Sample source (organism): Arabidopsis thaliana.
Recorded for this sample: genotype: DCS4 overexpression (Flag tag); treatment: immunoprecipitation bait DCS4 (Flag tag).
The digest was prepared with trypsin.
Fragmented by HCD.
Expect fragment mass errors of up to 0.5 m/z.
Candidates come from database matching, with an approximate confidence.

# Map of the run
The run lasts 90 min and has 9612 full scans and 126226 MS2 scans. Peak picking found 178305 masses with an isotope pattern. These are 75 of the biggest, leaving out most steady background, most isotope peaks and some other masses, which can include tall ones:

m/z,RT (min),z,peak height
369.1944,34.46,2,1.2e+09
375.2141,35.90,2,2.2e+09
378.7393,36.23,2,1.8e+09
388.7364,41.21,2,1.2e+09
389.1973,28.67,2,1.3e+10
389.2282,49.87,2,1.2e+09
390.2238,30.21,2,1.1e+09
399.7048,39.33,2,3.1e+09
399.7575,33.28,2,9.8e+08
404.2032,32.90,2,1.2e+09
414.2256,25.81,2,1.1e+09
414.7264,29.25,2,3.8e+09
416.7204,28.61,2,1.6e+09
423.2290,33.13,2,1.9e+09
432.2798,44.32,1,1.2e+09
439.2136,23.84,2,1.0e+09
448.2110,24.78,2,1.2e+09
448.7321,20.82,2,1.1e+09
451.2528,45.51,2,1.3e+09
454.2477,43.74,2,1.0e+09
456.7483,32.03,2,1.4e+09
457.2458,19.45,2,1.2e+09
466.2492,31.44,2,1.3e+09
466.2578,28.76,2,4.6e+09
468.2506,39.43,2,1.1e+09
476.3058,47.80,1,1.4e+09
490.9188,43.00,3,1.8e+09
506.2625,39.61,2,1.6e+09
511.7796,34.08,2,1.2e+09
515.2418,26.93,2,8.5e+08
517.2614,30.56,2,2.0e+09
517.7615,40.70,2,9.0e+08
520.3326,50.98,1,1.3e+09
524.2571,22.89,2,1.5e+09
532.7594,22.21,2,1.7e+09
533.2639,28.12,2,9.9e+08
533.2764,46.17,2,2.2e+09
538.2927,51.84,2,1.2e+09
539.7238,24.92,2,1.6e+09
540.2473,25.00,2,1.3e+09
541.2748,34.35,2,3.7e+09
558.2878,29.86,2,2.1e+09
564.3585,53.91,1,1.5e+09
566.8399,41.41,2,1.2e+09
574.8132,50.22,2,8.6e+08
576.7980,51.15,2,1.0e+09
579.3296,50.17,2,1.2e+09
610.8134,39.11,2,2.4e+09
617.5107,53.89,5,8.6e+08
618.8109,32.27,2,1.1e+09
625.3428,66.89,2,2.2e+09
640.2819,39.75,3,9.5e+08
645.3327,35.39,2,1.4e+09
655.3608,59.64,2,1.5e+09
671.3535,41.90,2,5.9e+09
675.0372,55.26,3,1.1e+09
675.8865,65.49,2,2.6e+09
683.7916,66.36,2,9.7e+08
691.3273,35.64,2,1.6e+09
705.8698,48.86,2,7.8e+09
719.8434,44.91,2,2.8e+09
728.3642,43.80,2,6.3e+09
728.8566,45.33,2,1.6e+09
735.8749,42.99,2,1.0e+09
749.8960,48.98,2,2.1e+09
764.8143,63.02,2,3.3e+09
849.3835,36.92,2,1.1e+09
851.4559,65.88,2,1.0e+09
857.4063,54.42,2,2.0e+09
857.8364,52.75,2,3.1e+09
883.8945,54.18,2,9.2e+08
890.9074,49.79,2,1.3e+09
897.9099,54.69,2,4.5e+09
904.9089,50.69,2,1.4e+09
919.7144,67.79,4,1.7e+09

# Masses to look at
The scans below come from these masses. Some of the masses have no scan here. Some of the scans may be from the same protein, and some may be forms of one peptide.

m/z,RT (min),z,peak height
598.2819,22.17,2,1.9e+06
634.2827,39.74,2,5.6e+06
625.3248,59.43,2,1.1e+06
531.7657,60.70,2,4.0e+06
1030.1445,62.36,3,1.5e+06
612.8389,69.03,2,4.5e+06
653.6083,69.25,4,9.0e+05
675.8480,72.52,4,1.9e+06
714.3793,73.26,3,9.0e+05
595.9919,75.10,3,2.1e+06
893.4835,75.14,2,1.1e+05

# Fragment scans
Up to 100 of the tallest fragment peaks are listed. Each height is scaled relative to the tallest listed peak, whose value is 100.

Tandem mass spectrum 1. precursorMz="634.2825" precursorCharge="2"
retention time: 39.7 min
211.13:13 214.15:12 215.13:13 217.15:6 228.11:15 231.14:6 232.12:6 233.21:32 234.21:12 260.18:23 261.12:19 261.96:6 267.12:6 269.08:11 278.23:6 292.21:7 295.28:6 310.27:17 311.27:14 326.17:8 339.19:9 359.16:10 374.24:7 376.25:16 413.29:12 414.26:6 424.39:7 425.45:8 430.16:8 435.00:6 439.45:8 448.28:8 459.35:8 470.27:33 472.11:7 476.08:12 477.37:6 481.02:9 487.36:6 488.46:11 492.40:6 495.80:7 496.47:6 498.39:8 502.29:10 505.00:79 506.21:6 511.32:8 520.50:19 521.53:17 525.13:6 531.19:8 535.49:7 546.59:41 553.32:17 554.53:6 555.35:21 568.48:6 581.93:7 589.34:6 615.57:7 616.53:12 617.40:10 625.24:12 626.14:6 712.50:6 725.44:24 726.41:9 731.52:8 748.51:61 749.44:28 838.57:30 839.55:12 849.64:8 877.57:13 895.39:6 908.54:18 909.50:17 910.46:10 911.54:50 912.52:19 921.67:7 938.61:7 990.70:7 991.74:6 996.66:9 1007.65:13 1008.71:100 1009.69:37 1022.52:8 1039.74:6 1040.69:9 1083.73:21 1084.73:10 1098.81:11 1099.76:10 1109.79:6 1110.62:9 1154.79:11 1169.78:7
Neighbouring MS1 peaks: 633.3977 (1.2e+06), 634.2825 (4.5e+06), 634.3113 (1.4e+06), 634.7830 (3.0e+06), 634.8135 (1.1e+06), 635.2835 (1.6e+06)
Match: SATPYDYGSGHL (prob. 99%)
Protein: Subtilisin-like protease SBT1.6 (SBT1.6, O49607)
Matched peaks: 1008.71: y9 | 505.00: y9^2 | 748.51: y7 | 911.54: y8 | 546.59: y10-H2O^2 | 1009.69: y9 13C | 470.27: y5 | 749.44: y7 13C | 260.18: b3 | 555.35: y10^2 | 912.52: y8 13C | 520.50: b5 | 413.29: y4 | 269.08: y2 | 502.29: b5-H2O | 339.19: b4-H2O | 326.17: y3 | 990.70: y9-H2O | 615.57: y6-H2O | 492.40: a5 | 991.74: y9-H2O 13C | 1109.79: y10

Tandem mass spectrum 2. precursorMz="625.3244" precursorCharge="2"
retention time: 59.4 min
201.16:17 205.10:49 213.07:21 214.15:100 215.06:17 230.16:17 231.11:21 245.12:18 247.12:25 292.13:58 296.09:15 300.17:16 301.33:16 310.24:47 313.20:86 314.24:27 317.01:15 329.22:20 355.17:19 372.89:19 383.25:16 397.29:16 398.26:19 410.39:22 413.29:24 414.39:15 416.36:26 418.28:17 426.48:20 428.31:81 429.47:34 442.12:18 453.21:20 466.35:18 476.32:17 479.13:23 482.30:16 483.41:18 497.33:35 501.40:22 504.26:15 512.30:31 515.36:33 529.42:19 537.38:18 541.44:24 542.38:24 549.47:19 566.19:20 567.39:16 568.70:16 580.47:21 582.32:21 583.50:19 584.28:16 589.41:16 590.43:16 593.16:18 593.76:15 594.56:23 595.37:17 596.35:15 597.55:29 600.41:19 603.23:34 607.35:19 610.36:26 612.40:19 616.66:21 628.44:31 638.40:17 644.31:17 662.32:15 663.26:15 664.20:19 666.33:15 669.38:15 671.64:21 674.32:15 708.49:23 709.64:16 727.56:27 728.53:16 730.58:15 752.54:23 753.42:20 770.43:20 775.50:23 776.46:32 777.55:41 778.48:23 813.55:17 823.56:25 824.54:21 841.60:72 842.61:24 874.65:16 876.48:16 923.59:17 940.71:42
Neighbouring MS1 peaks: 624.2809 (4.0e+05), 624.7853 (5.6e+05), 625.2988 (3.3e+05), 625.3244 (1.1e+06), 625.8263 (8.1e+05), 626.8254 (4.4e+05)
Match: NVVLGETGAVFGS (prob. 99%)
Protein: Subtilisin-like protease SBT1.6 (SBT1.6, O49607)
Matched peaks: 214.15: b2 | 313.20: b3 | 841.60: b9 | 310.24: y3 | 940.71: b10 | 823.56: b9-H2O | 842.61: b9 13C | 616.66: parent-H2O^2 | 770.43: b8 | 426.48: b4 | 612.40: b6 | 483.41: b5 | 466.35: b5-NH3 | 537.38: y6 | 923.59: b10-NH3 | 638.40: y7

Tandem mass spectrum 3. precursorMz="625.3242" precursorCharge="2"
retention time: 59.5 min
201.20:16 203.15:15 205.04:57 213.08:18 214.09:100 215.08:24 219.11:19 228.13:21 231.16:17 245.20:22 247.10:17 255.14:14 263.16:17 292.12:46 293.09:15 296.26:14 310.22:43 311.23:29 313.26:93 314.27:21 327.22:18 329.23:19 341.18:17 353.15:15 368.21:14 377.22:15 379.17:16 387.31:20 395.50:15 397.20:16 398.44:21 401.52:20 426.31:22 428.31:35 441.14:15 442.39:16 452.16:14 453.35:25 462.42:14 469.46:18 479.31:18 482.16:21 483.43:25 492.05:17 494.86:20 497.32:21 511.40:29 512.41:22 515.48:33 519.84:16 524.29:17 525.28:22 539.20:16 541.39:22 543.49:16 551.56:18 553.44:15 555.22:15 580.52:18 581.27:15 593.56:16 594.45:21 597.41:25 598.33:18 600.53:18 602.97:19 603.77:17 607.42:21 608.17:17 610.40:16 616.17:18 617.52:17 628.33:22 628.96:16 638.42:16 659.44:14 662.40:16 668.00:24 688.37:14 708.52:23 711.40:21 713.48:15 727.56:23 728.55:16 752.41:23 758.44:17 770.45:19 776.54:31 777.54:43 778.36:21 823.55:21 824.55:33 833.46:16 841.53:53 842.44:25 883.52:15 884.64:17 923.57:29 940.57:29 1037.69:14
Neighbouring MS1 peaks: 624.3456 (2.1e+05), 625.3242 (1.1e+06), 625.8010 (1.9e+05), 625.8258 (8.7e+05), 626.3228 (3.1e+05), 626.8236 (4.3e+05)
The same precursor as scan 2 and at about the same time. Shared peaks include that scan's b3, b4, b5, b8, b9, b10, y3 and y7.
Match: NVVLGETGAVFGS (prob. 99%)
Protein: Subtilisin-like protease SBT1.6 (SBT1.6, O49607)
Matched peaks: 214.09: b2 | 313.26: b3 | 841.53: b9 | 310.22: y3 | 824.55: y9 | 940.57: b10 | 923.57: b10-NH3 | 842.44: b9 13C | 483.43: b5 | 426.31: b4 | 770.45: b8 | 638.42: y7 | 713.48: b7 | 296.26: b3-NH3

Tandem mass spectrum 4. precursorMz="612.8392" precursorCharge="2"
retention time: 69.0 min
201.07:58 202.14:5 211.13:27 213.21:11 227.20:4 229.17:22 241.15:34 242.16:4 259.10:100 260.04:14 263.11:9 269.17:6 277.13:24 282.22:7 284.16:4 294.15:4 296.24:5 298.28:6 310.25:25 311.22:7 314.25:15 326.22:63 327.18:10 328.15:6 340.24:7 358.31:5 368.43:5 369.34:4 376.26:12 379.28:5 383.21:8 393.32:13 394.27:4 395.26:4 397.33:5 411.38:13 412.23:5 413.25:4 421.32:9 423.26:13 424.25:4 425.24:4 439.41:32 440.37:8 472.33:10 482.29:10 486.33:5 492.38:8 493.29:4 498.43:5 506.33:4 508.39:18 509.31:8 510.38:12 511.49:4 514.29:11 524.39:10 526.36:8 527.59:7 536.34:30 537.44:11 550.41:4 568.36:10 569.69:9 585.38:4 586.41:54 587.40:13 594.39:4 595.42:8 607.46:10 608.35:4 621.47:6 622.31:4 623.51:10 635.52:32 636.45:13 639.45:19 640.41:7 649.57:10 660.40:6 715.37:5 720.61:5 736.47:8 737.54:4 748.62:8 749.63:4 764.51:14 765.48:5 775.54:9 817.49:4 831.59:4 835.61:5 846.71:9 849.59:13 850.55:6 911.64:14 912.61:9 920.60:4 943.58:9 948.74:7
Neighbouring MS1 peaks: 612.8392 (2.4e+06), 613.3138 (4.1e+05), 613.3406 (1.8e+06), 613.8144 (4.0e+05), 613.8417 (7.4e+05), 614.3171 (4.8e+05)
Match: SLLPVEPLVEE (prob. 99%)
Protein: Clathrin heavy chain 2 (CHC2, Q0WLB5)
Matched peaks: 201.07: b2 | 586.41: y5 | 277.13: y2 | 639.45: b6 | 314.25: b3 | 911.64: y8 | 587.40: y5 13C | 849.59: b8 | 393.32: b4-H2O | 411.38: b4 | 376.26: y3 | 510.38: b5 | 568.36: y5-H2O | 912.61: y8 13C | 492.38: b5-H2O | 736.47: b7 | 640.41: b6 13C | 948.74: b9 | 850.55: b8 13C | 621.47: b6-H2O | 296.24: b3-H2O | 715.37: y6 | 412.23: b4 13C | 831.59: b8-H2O | 737.54: b7 13C | 394.27: b4-H2O 13C | 511.49: b5 13C

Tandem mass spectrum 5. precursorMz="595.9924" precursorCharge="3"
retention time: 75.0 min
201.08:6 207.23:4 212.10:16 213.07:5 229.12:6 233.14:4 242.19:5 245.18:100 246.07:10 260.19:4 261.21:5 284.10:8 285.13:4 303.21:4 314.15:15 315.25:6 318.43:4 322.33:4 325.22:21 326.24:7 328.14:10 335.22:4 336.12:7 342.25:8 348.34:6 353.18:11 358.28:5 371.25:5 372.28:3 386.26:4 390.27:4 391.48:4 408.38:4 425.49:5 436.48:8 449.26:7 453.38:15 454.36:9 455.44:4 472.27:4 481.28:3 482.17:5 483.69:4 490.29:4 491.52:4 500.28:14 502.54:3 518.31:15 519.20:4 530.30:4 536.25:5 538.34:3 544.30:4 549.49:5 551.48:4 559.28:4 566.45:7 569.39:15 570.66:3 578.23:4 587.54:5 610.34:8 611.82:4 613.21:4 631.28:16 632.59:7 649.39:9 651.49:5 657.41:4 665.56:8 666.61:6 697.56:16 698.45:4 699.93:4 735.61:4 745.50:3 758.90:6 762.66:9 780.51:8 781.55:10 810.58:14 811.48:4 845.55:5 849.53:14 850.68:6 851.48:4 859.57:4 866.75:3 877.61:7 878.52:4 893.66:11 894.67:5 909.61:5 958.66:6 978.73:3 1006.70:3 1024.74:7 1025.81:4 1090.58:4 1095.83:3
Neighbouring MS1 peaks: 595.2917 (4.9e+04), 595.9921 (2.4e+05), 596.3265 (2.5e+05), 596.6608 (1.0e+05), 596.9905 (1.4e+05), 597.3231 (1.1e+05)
Match: EATSFLLDVLKPNLPE (prob. 99%)
Protein: Clathrin heavy chain 2 (CHC2, Q0WLB5)
Matched peaks: 245.18: y2 | 325.22: b6^2 | 697.56: y6 | 518.31: b5-H2O | 569.39: y5 | 810.58: y7 | 649.39: b6 | 762.66: b14-H2O^2 or b7 | 877.61: b8 | 1024.74: y9 | 201.08: b2 | 371.25: b4-H2O | 909.61: y8 | 358.28: y3 | 811.48: y7 13C | 1025.81: y9 13C | 698.45: y6 13C | 878.52: b8 13C | 519.20: b5-H2O 13C | 472.27: y4

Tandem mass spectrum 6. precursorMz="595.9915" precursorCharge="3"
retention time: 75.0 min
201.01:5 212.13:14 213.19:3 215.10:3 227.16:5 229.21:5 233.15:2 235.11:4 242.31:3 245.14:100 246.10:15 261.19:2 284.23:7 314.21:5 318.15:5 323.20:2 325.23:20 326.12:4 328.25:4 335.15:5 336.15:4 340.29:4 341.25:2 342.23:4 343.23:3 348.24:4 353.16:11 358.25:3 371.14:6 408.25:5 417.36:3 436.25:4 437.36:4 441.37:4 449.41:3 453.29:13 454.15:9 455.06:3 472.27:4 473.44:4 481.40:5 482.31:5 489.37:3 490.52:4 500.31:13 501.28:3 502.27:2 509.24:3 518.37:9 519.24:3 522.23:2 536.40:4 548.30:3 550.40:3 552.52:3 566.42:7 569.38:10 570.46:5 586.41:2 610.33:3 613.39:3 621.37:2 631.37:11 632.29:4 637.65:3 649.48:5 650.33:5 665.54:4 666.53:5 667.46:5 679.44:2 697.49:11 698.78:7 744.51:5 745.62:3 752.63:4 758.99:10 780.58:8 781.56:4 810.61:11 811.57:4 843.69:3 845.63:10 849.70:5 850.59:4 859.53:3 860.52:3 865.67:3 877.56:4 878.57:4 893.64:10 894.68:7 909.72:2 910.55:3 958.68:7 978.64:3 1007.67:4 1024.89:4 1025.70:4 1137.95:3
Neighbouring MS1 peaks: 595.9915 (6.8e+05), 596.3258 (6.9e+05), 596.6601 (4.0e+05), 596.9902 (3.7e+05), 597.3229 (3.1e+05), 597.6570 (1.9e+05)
The same precursor as scan 5 and at about the same time. The peaks in common include scan 5's b8, y2, y3, y4, y5, y6, y7 and y8.
Match: EATSFLLDVLKPNLPE (prob. 99%)
Protein: Clathrin heavy chain 2 (CHC2, Q0WLB5)
Matched peaks: 245.14: y2 | 325.23: b6^2 | 631.37: b6-H2O | 697.49: y6 | 810.61: y7 | 569.38: y5 | 518.37: b5-H2O | 472.27: y4 | 811.57: y7 13C | 632.29: b6-H2O 13C | 877.56: b8 | 358.25: y3 | 519.24: b5-H2O 13C | 909.72: y8

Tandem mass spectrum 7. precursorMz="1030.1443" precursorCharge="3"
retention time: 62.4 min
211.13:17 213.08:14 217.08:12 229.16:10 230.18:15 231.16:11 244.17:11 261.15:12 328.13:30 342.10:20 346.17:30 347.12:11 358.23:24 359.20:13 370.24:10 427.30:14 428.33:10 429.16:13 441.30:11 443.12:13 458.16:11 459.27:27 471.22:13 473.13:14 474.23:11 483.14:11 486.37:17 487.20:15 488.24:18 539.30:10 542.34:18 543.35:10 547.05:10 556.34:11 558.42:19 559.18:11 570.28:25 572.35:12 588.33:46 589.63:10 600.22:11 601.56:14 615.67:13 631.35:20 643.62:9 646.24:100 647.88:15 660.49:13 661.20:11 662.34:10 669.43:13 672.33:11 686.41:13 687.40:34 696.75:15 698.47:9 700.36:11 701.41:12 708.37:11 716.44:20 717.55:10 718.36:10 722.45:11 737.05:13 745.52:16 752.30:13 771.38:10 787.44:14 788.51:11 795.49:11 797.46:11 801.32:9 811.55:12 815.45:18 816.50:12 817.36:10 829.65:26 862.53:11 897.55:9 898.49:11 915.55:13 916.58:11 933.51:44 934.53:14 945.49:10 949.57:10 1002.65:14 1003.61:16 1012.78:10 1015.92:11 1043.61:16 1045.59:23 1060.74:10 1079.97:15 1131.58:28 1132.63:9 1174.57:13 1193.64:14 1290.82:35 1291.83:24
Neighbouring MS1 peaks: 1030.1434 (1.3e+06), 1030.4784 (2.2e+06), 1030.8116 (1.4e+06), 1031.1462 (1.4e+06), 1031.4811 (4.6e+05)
Match: DTELEVTQEELDVVPTPDESSDSSKPIE (prob. 99%)
Protein: Helicase ATP-binding domain-containing protein (AXX17_At5g33380, A0A178UJD5)
Matched peaks: 646.24: y12^2 | 588.33: b5 | 1290.82: y12 | 687.40: b6 | 328.13: b3-H2O | 346.17: b3 | 459.27: b4 | 570.28: b5-H2O | 1291.83: y12 13C | 358.23: y3 | 1045.59: b9 | 486.37: y4 | 1193.64: y11 | 1174.57: b10 | 660.49: y6 | 669.43: b6-H2O | 217.08: b2 | 261.15: y2 | 441.30: b4-H2O | 862.53: y8 | 898.49: b8-H2O | 556.34: y5-NH3 | 949.57: y9

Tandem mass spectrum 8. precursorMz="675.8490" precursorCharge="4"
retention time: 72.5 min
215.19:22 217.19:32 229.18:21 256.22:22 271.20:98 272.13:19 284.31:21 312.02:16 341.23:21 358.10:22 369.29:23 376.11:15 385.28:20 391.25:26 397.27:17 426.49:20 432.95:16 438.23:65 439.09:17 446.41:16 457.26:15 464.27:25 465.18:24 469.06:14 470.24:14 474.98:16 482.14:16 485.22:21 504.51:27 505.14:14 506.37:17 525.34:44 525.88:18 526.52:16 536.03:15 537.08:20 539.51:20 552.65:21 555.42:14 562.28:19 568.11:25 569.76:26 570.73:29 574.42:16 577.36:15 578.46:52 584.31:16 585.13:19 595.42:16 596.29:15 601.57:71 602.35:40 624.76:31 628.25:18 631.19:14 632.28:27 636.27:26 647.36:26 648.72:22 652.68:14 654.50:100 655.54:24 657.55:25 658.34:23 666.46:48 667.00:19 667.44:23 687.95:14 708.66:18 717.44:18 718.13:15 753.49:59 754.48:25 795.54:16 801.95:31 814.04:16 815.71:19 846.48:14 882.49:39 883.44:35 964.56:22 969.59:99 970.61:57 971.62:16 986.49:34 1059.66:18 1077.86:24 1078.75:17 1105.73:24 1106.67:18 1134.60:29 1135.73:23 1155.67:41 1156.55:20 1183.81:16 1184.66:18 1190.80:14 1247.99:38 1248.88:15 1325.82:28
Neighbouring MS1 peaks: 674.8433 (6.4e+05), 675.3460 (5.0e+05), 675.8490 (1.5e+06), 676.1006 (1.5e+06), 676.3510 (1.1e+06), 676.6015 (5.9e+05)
Match: none found

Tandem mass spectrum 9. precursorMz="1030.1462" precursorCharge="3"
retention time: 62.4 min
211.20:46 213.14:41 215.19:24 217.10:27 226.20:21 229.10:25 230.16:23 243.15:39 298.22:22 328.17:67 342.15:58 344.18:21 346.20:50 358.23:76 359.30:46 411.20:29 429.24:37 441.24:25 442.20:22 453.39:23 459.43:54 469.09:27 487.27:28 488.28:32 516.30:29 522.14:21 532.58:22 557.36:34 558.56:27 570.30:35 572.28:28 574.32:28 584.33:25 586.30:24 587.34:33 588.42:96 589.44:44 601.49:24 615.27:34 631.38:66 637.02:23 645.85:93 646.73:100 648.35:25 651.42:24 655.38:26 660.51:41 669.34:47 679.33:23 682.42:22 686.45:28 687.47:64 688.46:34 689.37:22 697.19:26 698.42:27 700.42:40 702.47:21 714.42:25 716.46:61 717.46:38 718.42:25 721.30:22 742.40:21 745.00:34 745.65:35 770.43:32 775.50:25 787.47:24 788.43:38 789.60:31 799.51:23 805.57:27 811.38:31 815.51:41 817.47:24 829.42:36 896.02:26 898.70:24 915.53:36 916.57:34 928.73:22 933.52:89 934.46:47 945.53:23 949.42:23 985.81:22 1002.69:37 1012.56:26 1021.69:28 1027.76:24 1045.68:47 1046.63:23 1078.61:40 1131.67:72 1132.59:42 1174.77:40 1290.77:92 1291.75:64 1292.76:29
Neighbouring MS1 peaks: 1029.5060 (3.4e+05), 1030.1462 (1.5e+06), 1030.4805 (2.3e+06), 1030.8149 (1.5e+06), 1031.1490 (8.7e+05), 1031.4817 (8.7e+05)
Same precursor as scan 7 and at about the same time. Recurring here: that scan's b4, b5, b6, b9, b10, y3, y6 and y12.
Match: DTELEVTQEELDVVPTPDESSDSSKPIE (prob. 99%)
Protein: Helicase ATP-binding domain-containing protein (AXX17_At5g33380, A0A178UJD5)
Matched peaks: 588.42: b5 | 1290.77: y12 | 358.23: y3 | 687.47: b6 | 1291.75: y12 13C | 459.43: b4 | 346.20: b3 | 1045.68: b9 | 589.44: b5 13C | 660.51: y6 | 1078.61: y10 | 1174.77: b10 | 788.43: b7 | 745.00: y14^2 | 688.46: b6 13C | 217.10: b2 | 775.50: y7 | 1046.63: b9 13C | 949.42: y9 or y18-H2O^2

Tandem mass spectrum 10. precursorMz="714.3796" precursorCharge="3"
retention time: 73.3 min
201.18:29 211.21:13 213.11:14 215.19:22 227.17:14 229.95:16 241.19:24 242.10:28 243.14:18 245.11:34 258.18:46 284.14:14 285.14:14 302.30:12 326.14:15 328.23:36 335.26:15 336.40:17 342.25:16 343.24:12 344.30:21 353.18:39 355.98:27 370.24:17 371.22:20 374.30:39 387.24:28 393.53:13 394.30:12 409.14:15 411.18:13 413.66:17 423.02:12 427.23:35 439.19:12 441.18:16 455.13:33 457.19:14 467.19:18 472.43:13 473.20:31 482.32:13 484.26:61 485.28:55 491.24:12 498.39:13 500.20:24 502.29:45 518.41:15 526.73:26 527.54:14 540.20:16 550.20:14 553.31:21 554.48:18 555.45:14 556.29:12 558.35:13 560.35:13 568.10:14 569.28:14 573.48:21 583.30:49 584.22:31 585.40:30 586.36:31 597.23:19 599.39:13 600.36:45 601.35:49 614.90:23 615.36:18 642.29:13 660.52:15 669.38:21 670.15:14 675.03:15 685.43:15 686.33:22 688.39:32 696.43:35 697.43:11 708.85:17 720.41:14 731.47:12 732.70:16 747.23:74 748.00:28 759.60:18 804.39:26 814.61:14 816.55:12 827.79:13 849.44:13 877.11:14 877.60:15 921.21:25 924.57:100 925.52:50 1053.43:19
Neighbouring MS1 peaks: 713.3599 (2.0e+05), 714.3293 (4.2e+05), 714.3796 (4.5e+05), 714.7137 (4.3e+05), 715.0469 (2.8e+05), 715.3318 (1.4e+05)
Compared with scan 5, this peptide measures about 355.16 Da heavier. Recurring here: that scan's b2. Moved by the same mass: that scan's y2 to 600.36 (y5 here), y5 to 924.57 (y8 here).
Match: EATSFLLDVLKPNLPEHAF (prob. 99%)
Protein: Clathrin heavy chain 2 (CHC2, Q0WLB5)
Matched peaks: 924.57: y8 | 747.23: y13^2 | 925.52: y8 13C | 583.30: y10^2 | 600.36: y5 | 374.30: y3 | 201.18: b2 | 371.22: b4-H2O | 877.11: y15^2 | 302.30: b3

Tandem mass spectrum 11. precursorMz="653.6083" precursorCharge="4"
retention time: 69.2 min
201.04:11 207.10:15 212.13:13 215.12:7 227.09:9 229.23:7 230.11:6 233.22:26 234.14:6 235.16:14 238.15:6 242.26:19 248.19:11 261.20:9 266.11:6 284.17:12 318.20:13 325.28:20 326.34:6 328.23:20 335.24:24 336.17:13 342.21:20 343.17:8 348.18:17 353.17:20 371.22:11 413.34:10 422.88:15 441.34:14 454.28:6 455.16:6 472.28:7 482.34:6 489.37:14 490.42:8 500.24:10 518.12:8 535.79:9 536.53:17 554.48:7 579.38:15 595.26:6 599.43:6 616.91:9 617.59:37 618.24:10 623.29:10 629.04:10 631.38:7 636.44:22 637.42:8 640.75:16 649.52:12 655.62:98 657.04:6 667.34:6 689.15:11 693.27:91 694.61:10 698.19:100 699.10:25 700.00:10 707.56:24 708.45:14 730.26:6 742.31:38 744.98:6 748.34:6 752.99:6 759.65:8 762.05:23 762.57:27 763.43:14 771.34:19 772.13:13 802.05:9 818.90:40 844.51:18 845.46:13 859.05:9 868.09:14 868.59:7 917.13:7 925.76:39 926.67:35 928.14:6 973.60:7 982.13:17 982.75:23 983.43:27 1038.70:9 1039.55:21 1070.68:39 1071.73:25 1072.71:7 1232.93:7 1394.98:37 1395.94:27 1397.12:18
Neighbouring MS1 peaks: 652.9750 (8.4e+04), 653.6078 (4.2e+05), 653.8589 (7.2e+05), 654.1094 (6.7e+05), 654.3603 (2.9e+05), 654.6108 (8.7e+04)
Compared with scan 10, this peptide measures about 470.29 Da heavier. Shared peaks include scan 10's b2. Shifted by that mass, divided by the ion's charge: scan 10's y3 to 844.51 (y7 here), y5 to 1070.68 (y9 here), y8 to 1394.98 (y12 here), y10^2 to 818.90 (y14^2 here), y13^2 to 982.13 (y17^2 here).
Match: EATSFLLDVLKPNLPEHAFLQTK (prob. 99%)
Protein: Clathrin heavy chain 2 (CHC2, Q0WLB5)
Matched peaks: 698.19: y12^2 | 818.90: y14^2 | 1070.68: y9 | 925.76: y16^2 | 1394.98: y12 | 617.59: y16^3 | 1395.94: y12 13C | 707.56: y6 | 762.05: y13^2 | 636.44: y5 | 844.51: y7 | 982.13: y17^2 | 422.88: y7^2 | 579.38: y15^3 | 489.37: y4 | 708.45: y6 13C | 868.09: y15^2 | 284.17: b3-H2O | 248.19: y2 | 371.22: b4-H2O | 201.04: b2 | 1038.70: y18^2 | 637.42: y5 13C | 631.38: b6-H2O | 1232.93: y22-H2O^2 | 973.60: y8 | 752.99: y13-H2O^2

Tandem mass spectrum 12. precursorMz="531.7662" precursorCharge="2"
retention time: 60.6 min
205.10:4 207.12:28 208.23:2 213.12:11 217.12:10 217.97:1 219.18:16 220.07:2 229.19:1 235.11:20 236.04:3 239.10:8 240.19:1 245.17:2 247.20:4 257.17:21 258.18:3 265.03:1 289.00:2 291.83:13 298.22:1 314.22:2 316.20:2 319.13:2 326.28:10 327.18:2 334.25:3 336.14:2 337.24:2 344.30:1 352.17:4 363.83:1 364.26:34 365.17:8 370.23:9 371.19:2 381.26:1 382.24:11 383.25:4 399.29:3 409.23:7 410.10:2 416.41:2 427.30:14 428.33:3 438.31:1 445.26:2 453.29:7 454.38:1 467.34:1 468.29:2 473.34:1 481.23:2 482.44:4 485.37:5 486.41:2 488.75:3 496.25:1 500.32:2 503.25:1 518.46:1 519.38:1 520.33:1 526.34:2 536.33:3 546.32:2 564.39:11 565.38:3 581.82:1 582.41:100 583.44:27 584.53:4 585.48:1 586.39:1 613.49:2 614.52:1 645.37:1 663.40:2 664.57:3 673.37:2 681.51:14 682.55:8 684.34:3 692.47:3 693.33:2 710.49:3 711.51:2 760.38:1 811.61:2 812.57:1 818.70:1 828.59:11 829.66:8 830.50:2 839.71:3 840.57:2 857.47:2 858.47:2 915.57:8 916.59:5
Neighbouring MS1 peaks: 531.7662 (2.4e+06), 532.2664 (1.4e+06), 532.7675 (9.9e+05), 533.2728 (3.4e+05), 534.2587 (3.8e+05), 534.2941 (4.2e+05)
Match: FSFVPDLTH (prob. 99%)
Protein: Clathrin heavy chain 2 (CHC2, Q0WLB5)
Matched peaks: 582.41: y5 | 364.26: b3-H2O | 207.12: a2 | 583.44: y5 13C | 257.17: y2 | 235.11: b2 | 681.51: y6 | 291.83: y5^2 | 564.39: y5-H2O | 828.59: y7 | 382.24: b3 | 217.12: b2-H2O | 370.23: y3 | 915.57: y8 | 682.55: y6 13C | 829.66: y7 13C | 239.10: y2-H2O | 365.17: b3-H2O 13C | 453.29: a4 | 916.59: y8 13C | 485.37: y4 | 383.25: b3 13C | 565.38: y5-H2O 13C | 663.40: y6-H2O | 371.19: y3 13C | 486.41: y4 13C

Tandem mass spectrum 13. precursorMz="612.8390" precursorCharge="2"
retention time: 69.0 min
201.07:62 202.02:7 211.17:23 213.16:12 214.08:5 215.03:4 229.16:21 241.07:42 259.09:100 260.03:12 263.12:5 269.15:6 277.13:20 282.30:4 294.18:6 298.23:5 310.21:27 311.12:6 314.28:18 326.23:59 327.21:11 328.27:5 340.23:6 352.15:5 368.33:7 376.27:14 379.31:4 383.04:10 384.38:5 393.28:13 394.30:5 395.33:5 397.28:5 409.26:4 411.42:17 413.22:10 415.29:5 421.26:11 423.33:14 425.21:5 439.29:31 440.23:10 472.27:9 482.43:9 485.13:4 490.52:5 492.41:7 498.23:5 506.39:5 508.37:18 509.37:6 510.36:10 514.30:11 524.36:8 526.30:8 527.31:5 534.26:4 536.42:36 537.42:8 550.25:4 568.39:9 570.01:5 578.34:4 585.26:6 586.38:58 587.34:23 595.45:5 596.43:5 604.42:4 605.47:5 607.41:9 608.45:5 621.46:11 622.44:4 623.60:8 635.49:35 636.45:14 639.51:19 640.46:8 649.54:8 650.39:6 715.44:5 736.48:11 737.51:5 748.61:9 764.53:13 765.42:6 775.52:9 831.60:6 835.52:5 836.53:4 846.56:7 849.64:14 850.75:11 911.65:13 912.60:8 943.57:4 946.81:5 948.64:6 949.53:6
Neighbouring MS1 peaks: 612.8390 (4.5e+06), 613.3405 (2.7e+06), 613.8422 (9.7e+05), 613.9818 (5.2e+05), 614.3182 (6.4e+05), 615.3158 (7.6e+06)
Same precursor as scan 4 and at about the same time. Recurring here: that scan's b7, b8, b9, y2, y3, y5, y6 and y8.
Match: SLLPVEPLVEE (prob. 99%)
Protein: Clathrin heavy chain 2 (CHC2, Q0WLB5)
Matched peaks: 201.07: b2 | 586.38: y5 | 587.34: y5 13C | 277.13: y2 | 639.51: b6 | 314.28: b3 | 411.42: b4 | 376.27: y3 | 849.64: b8 | 393.28: b4-H2O | 911.65: y8 | 736.48: b7 | 621.46: b6-H2O | 510.36: b5 | 482.43: a5 | 568.39: y5-H2O | 640.46: b6 13C | 912.60: y8 13C | 492.41: b5-H2O | 831.60: b8-H2O | 948.64: b9 | 715.44: y6 | 737.51: b7 13C | 622.44: b6-H2O 13C

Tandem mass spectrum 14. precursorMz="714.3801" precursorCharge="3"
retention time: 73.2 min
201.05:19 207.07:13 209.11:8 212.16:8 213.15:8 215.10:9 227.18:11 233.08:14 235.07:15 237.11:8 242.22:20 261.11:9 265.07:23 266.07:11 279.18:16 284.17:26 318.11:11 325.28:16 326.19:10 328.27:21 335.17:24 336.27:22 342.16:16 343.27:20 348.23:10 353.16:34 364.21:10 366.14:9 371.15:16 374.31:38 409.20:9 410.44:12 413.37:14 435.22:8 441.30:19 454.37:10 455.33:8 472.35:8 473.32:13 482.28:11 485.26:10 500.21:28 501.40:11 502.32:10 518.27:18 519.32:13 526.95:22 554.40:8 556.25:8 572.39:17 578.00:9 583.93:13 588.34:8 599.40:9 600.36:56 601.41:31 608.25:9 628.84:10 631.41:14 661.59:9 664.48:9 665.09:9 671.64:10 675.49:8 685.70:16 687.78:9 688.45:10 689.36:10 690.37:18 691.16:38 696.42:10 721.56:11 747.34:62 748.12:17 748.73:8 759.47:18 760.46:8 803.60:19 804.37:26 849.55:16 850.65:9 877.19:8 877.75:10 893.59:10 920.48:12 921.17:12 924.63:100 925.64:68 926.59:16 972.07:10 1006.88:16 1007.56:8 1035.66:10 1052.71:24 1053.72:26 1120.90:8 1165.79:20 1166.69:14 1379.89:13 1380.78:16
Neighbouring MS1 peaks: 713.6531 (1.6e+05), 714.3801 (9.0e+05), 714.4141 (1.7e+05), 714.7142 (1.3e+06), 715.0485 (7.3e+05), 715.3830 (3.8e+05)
The same precursor as scan 10 and at about the same time. The peaks in common include scan 10's y3, y5, y8, y13^2 and y15^2.
Match: EATSFLLDVLKPNLPEHAF (prob. 99%)
Protein: Clathrin heavy chain 2 (CHC2, Q0WLB5)
Matched peaks: 924.63: y8 | 925.64: y8 13C | 747.34: y13^2 | 600.36: y5 | 374.31: y3 | 1052.71: y9 | 526.95: y9^2 | 1165.79: y10 | 803.60: y14^2 | 849.55: a8 | 1006.88: y18^2 | 631.41: b6-H2O | 1166.69: y10 13C | 1379.89: y12 | 237.11: y2 | 877.19: y15^2

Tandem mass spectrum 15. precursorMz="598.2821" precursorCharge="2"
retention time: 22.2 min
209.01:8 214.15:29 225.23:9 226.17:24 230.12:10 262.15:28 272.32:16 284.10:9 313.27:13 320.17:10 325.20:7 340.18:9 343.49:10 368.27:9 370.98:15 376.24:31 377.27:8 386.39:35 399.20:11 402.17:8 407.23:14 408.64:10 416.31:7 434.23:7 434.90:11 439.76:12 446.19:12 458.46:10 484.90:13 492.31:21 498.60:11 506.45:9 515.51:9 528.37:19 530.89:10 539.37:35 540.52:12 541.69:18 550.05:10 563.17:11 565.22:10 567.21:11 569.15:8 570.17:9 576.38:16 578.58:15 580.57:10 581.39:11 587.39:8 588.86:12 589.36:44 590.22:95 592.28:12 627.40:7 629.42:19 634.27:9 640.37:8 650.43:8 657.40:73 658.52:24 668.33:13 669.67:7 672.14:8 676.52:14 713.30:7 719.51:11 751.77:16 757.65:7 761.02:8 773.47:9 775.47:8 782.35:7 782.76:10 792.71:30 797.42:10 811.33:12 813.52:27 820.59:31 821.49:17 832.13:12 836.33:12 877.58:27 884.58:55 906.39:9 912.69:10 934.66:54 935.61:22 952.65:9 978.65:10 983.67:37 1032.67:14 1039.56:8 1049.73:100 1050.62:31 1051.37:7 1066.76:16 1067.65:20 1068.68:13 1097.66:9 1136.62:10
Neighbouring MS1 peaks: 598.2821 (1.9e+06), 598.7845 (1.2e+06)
Match: RIEEEYGGDK (prob. 99%)
Protein: Large ribosomal subunit protein bL9c (AT9943_LOCUS12757, A0A7G2EQ94)
Matched peaks: 1049.73: b9 | 590.22: parent-NH3^2 | 657.40: b5 | 934.66: b8 | 589.36: parent-H2O^2 | 539.37: y5 | 376.24: y4 | 820.59: b6 | 1050.62: b9 13C | 262.15: y2 | 877.58: b7 | 658.52: b5 13C | 935.61: b8 13C | 528.37: b4 | 821.49: b6 13C | 668.33: y6 | 540.52: y5 13C | 797.42: y7 | 377.27: y4 13C | 1039.56: y9 | 640.37: b5-NH3

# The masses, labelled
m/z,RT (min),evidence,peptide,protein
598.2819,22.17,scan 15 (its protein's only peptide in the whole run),RIEEEYGGDK,Large ribosomal subunit protein bL9c (A0A7G2EQ94) (rests on one peptide)
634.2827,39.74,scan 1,SATPYDYGSGHL,SBT1.6
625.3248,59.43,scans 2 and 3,NVVLGETGAVFGS,SBT1.6
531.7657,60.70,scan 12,FSFVPDLTH,CHC2
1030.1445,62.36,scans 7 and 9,DTELEVTQEELDVVPTPDESSDSSKPIE,Helicase ATP-binding domain-containing protein (A0A178UJD5)
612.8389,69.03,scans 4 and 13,SLLPVEPLVEE,CHC2
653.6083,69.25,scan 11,EATSFLLDVLKPNLPEHAFLQTK,CHC2
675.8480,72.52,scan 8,unknown,-
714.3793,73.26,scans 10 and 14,EATSFLLDVLKPNLPEHAF,CHC2
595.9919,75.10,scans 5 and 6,EATSFLLDVLKPNLPE,CHC2
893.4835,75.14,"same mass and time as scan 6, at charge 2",EATSFLLDVLKPNLPE,CHC2

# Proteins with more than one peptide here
- Scans 1, 2 and 3: 2 peptides of Subtilisin-like protease SBT1.6 (SBT1.6, O49607). These scans cover residues 589-600 and 729-741 of its 764 residues.
- Scans 4, 5, 6, 10, 11, 12, 13 and 14: 5 peptides of Clathrin heavy chain 2 (CHC2, Q0WLB5). These scans cover residues 575-597, 795-803 and 852-862 of its 1703 residues.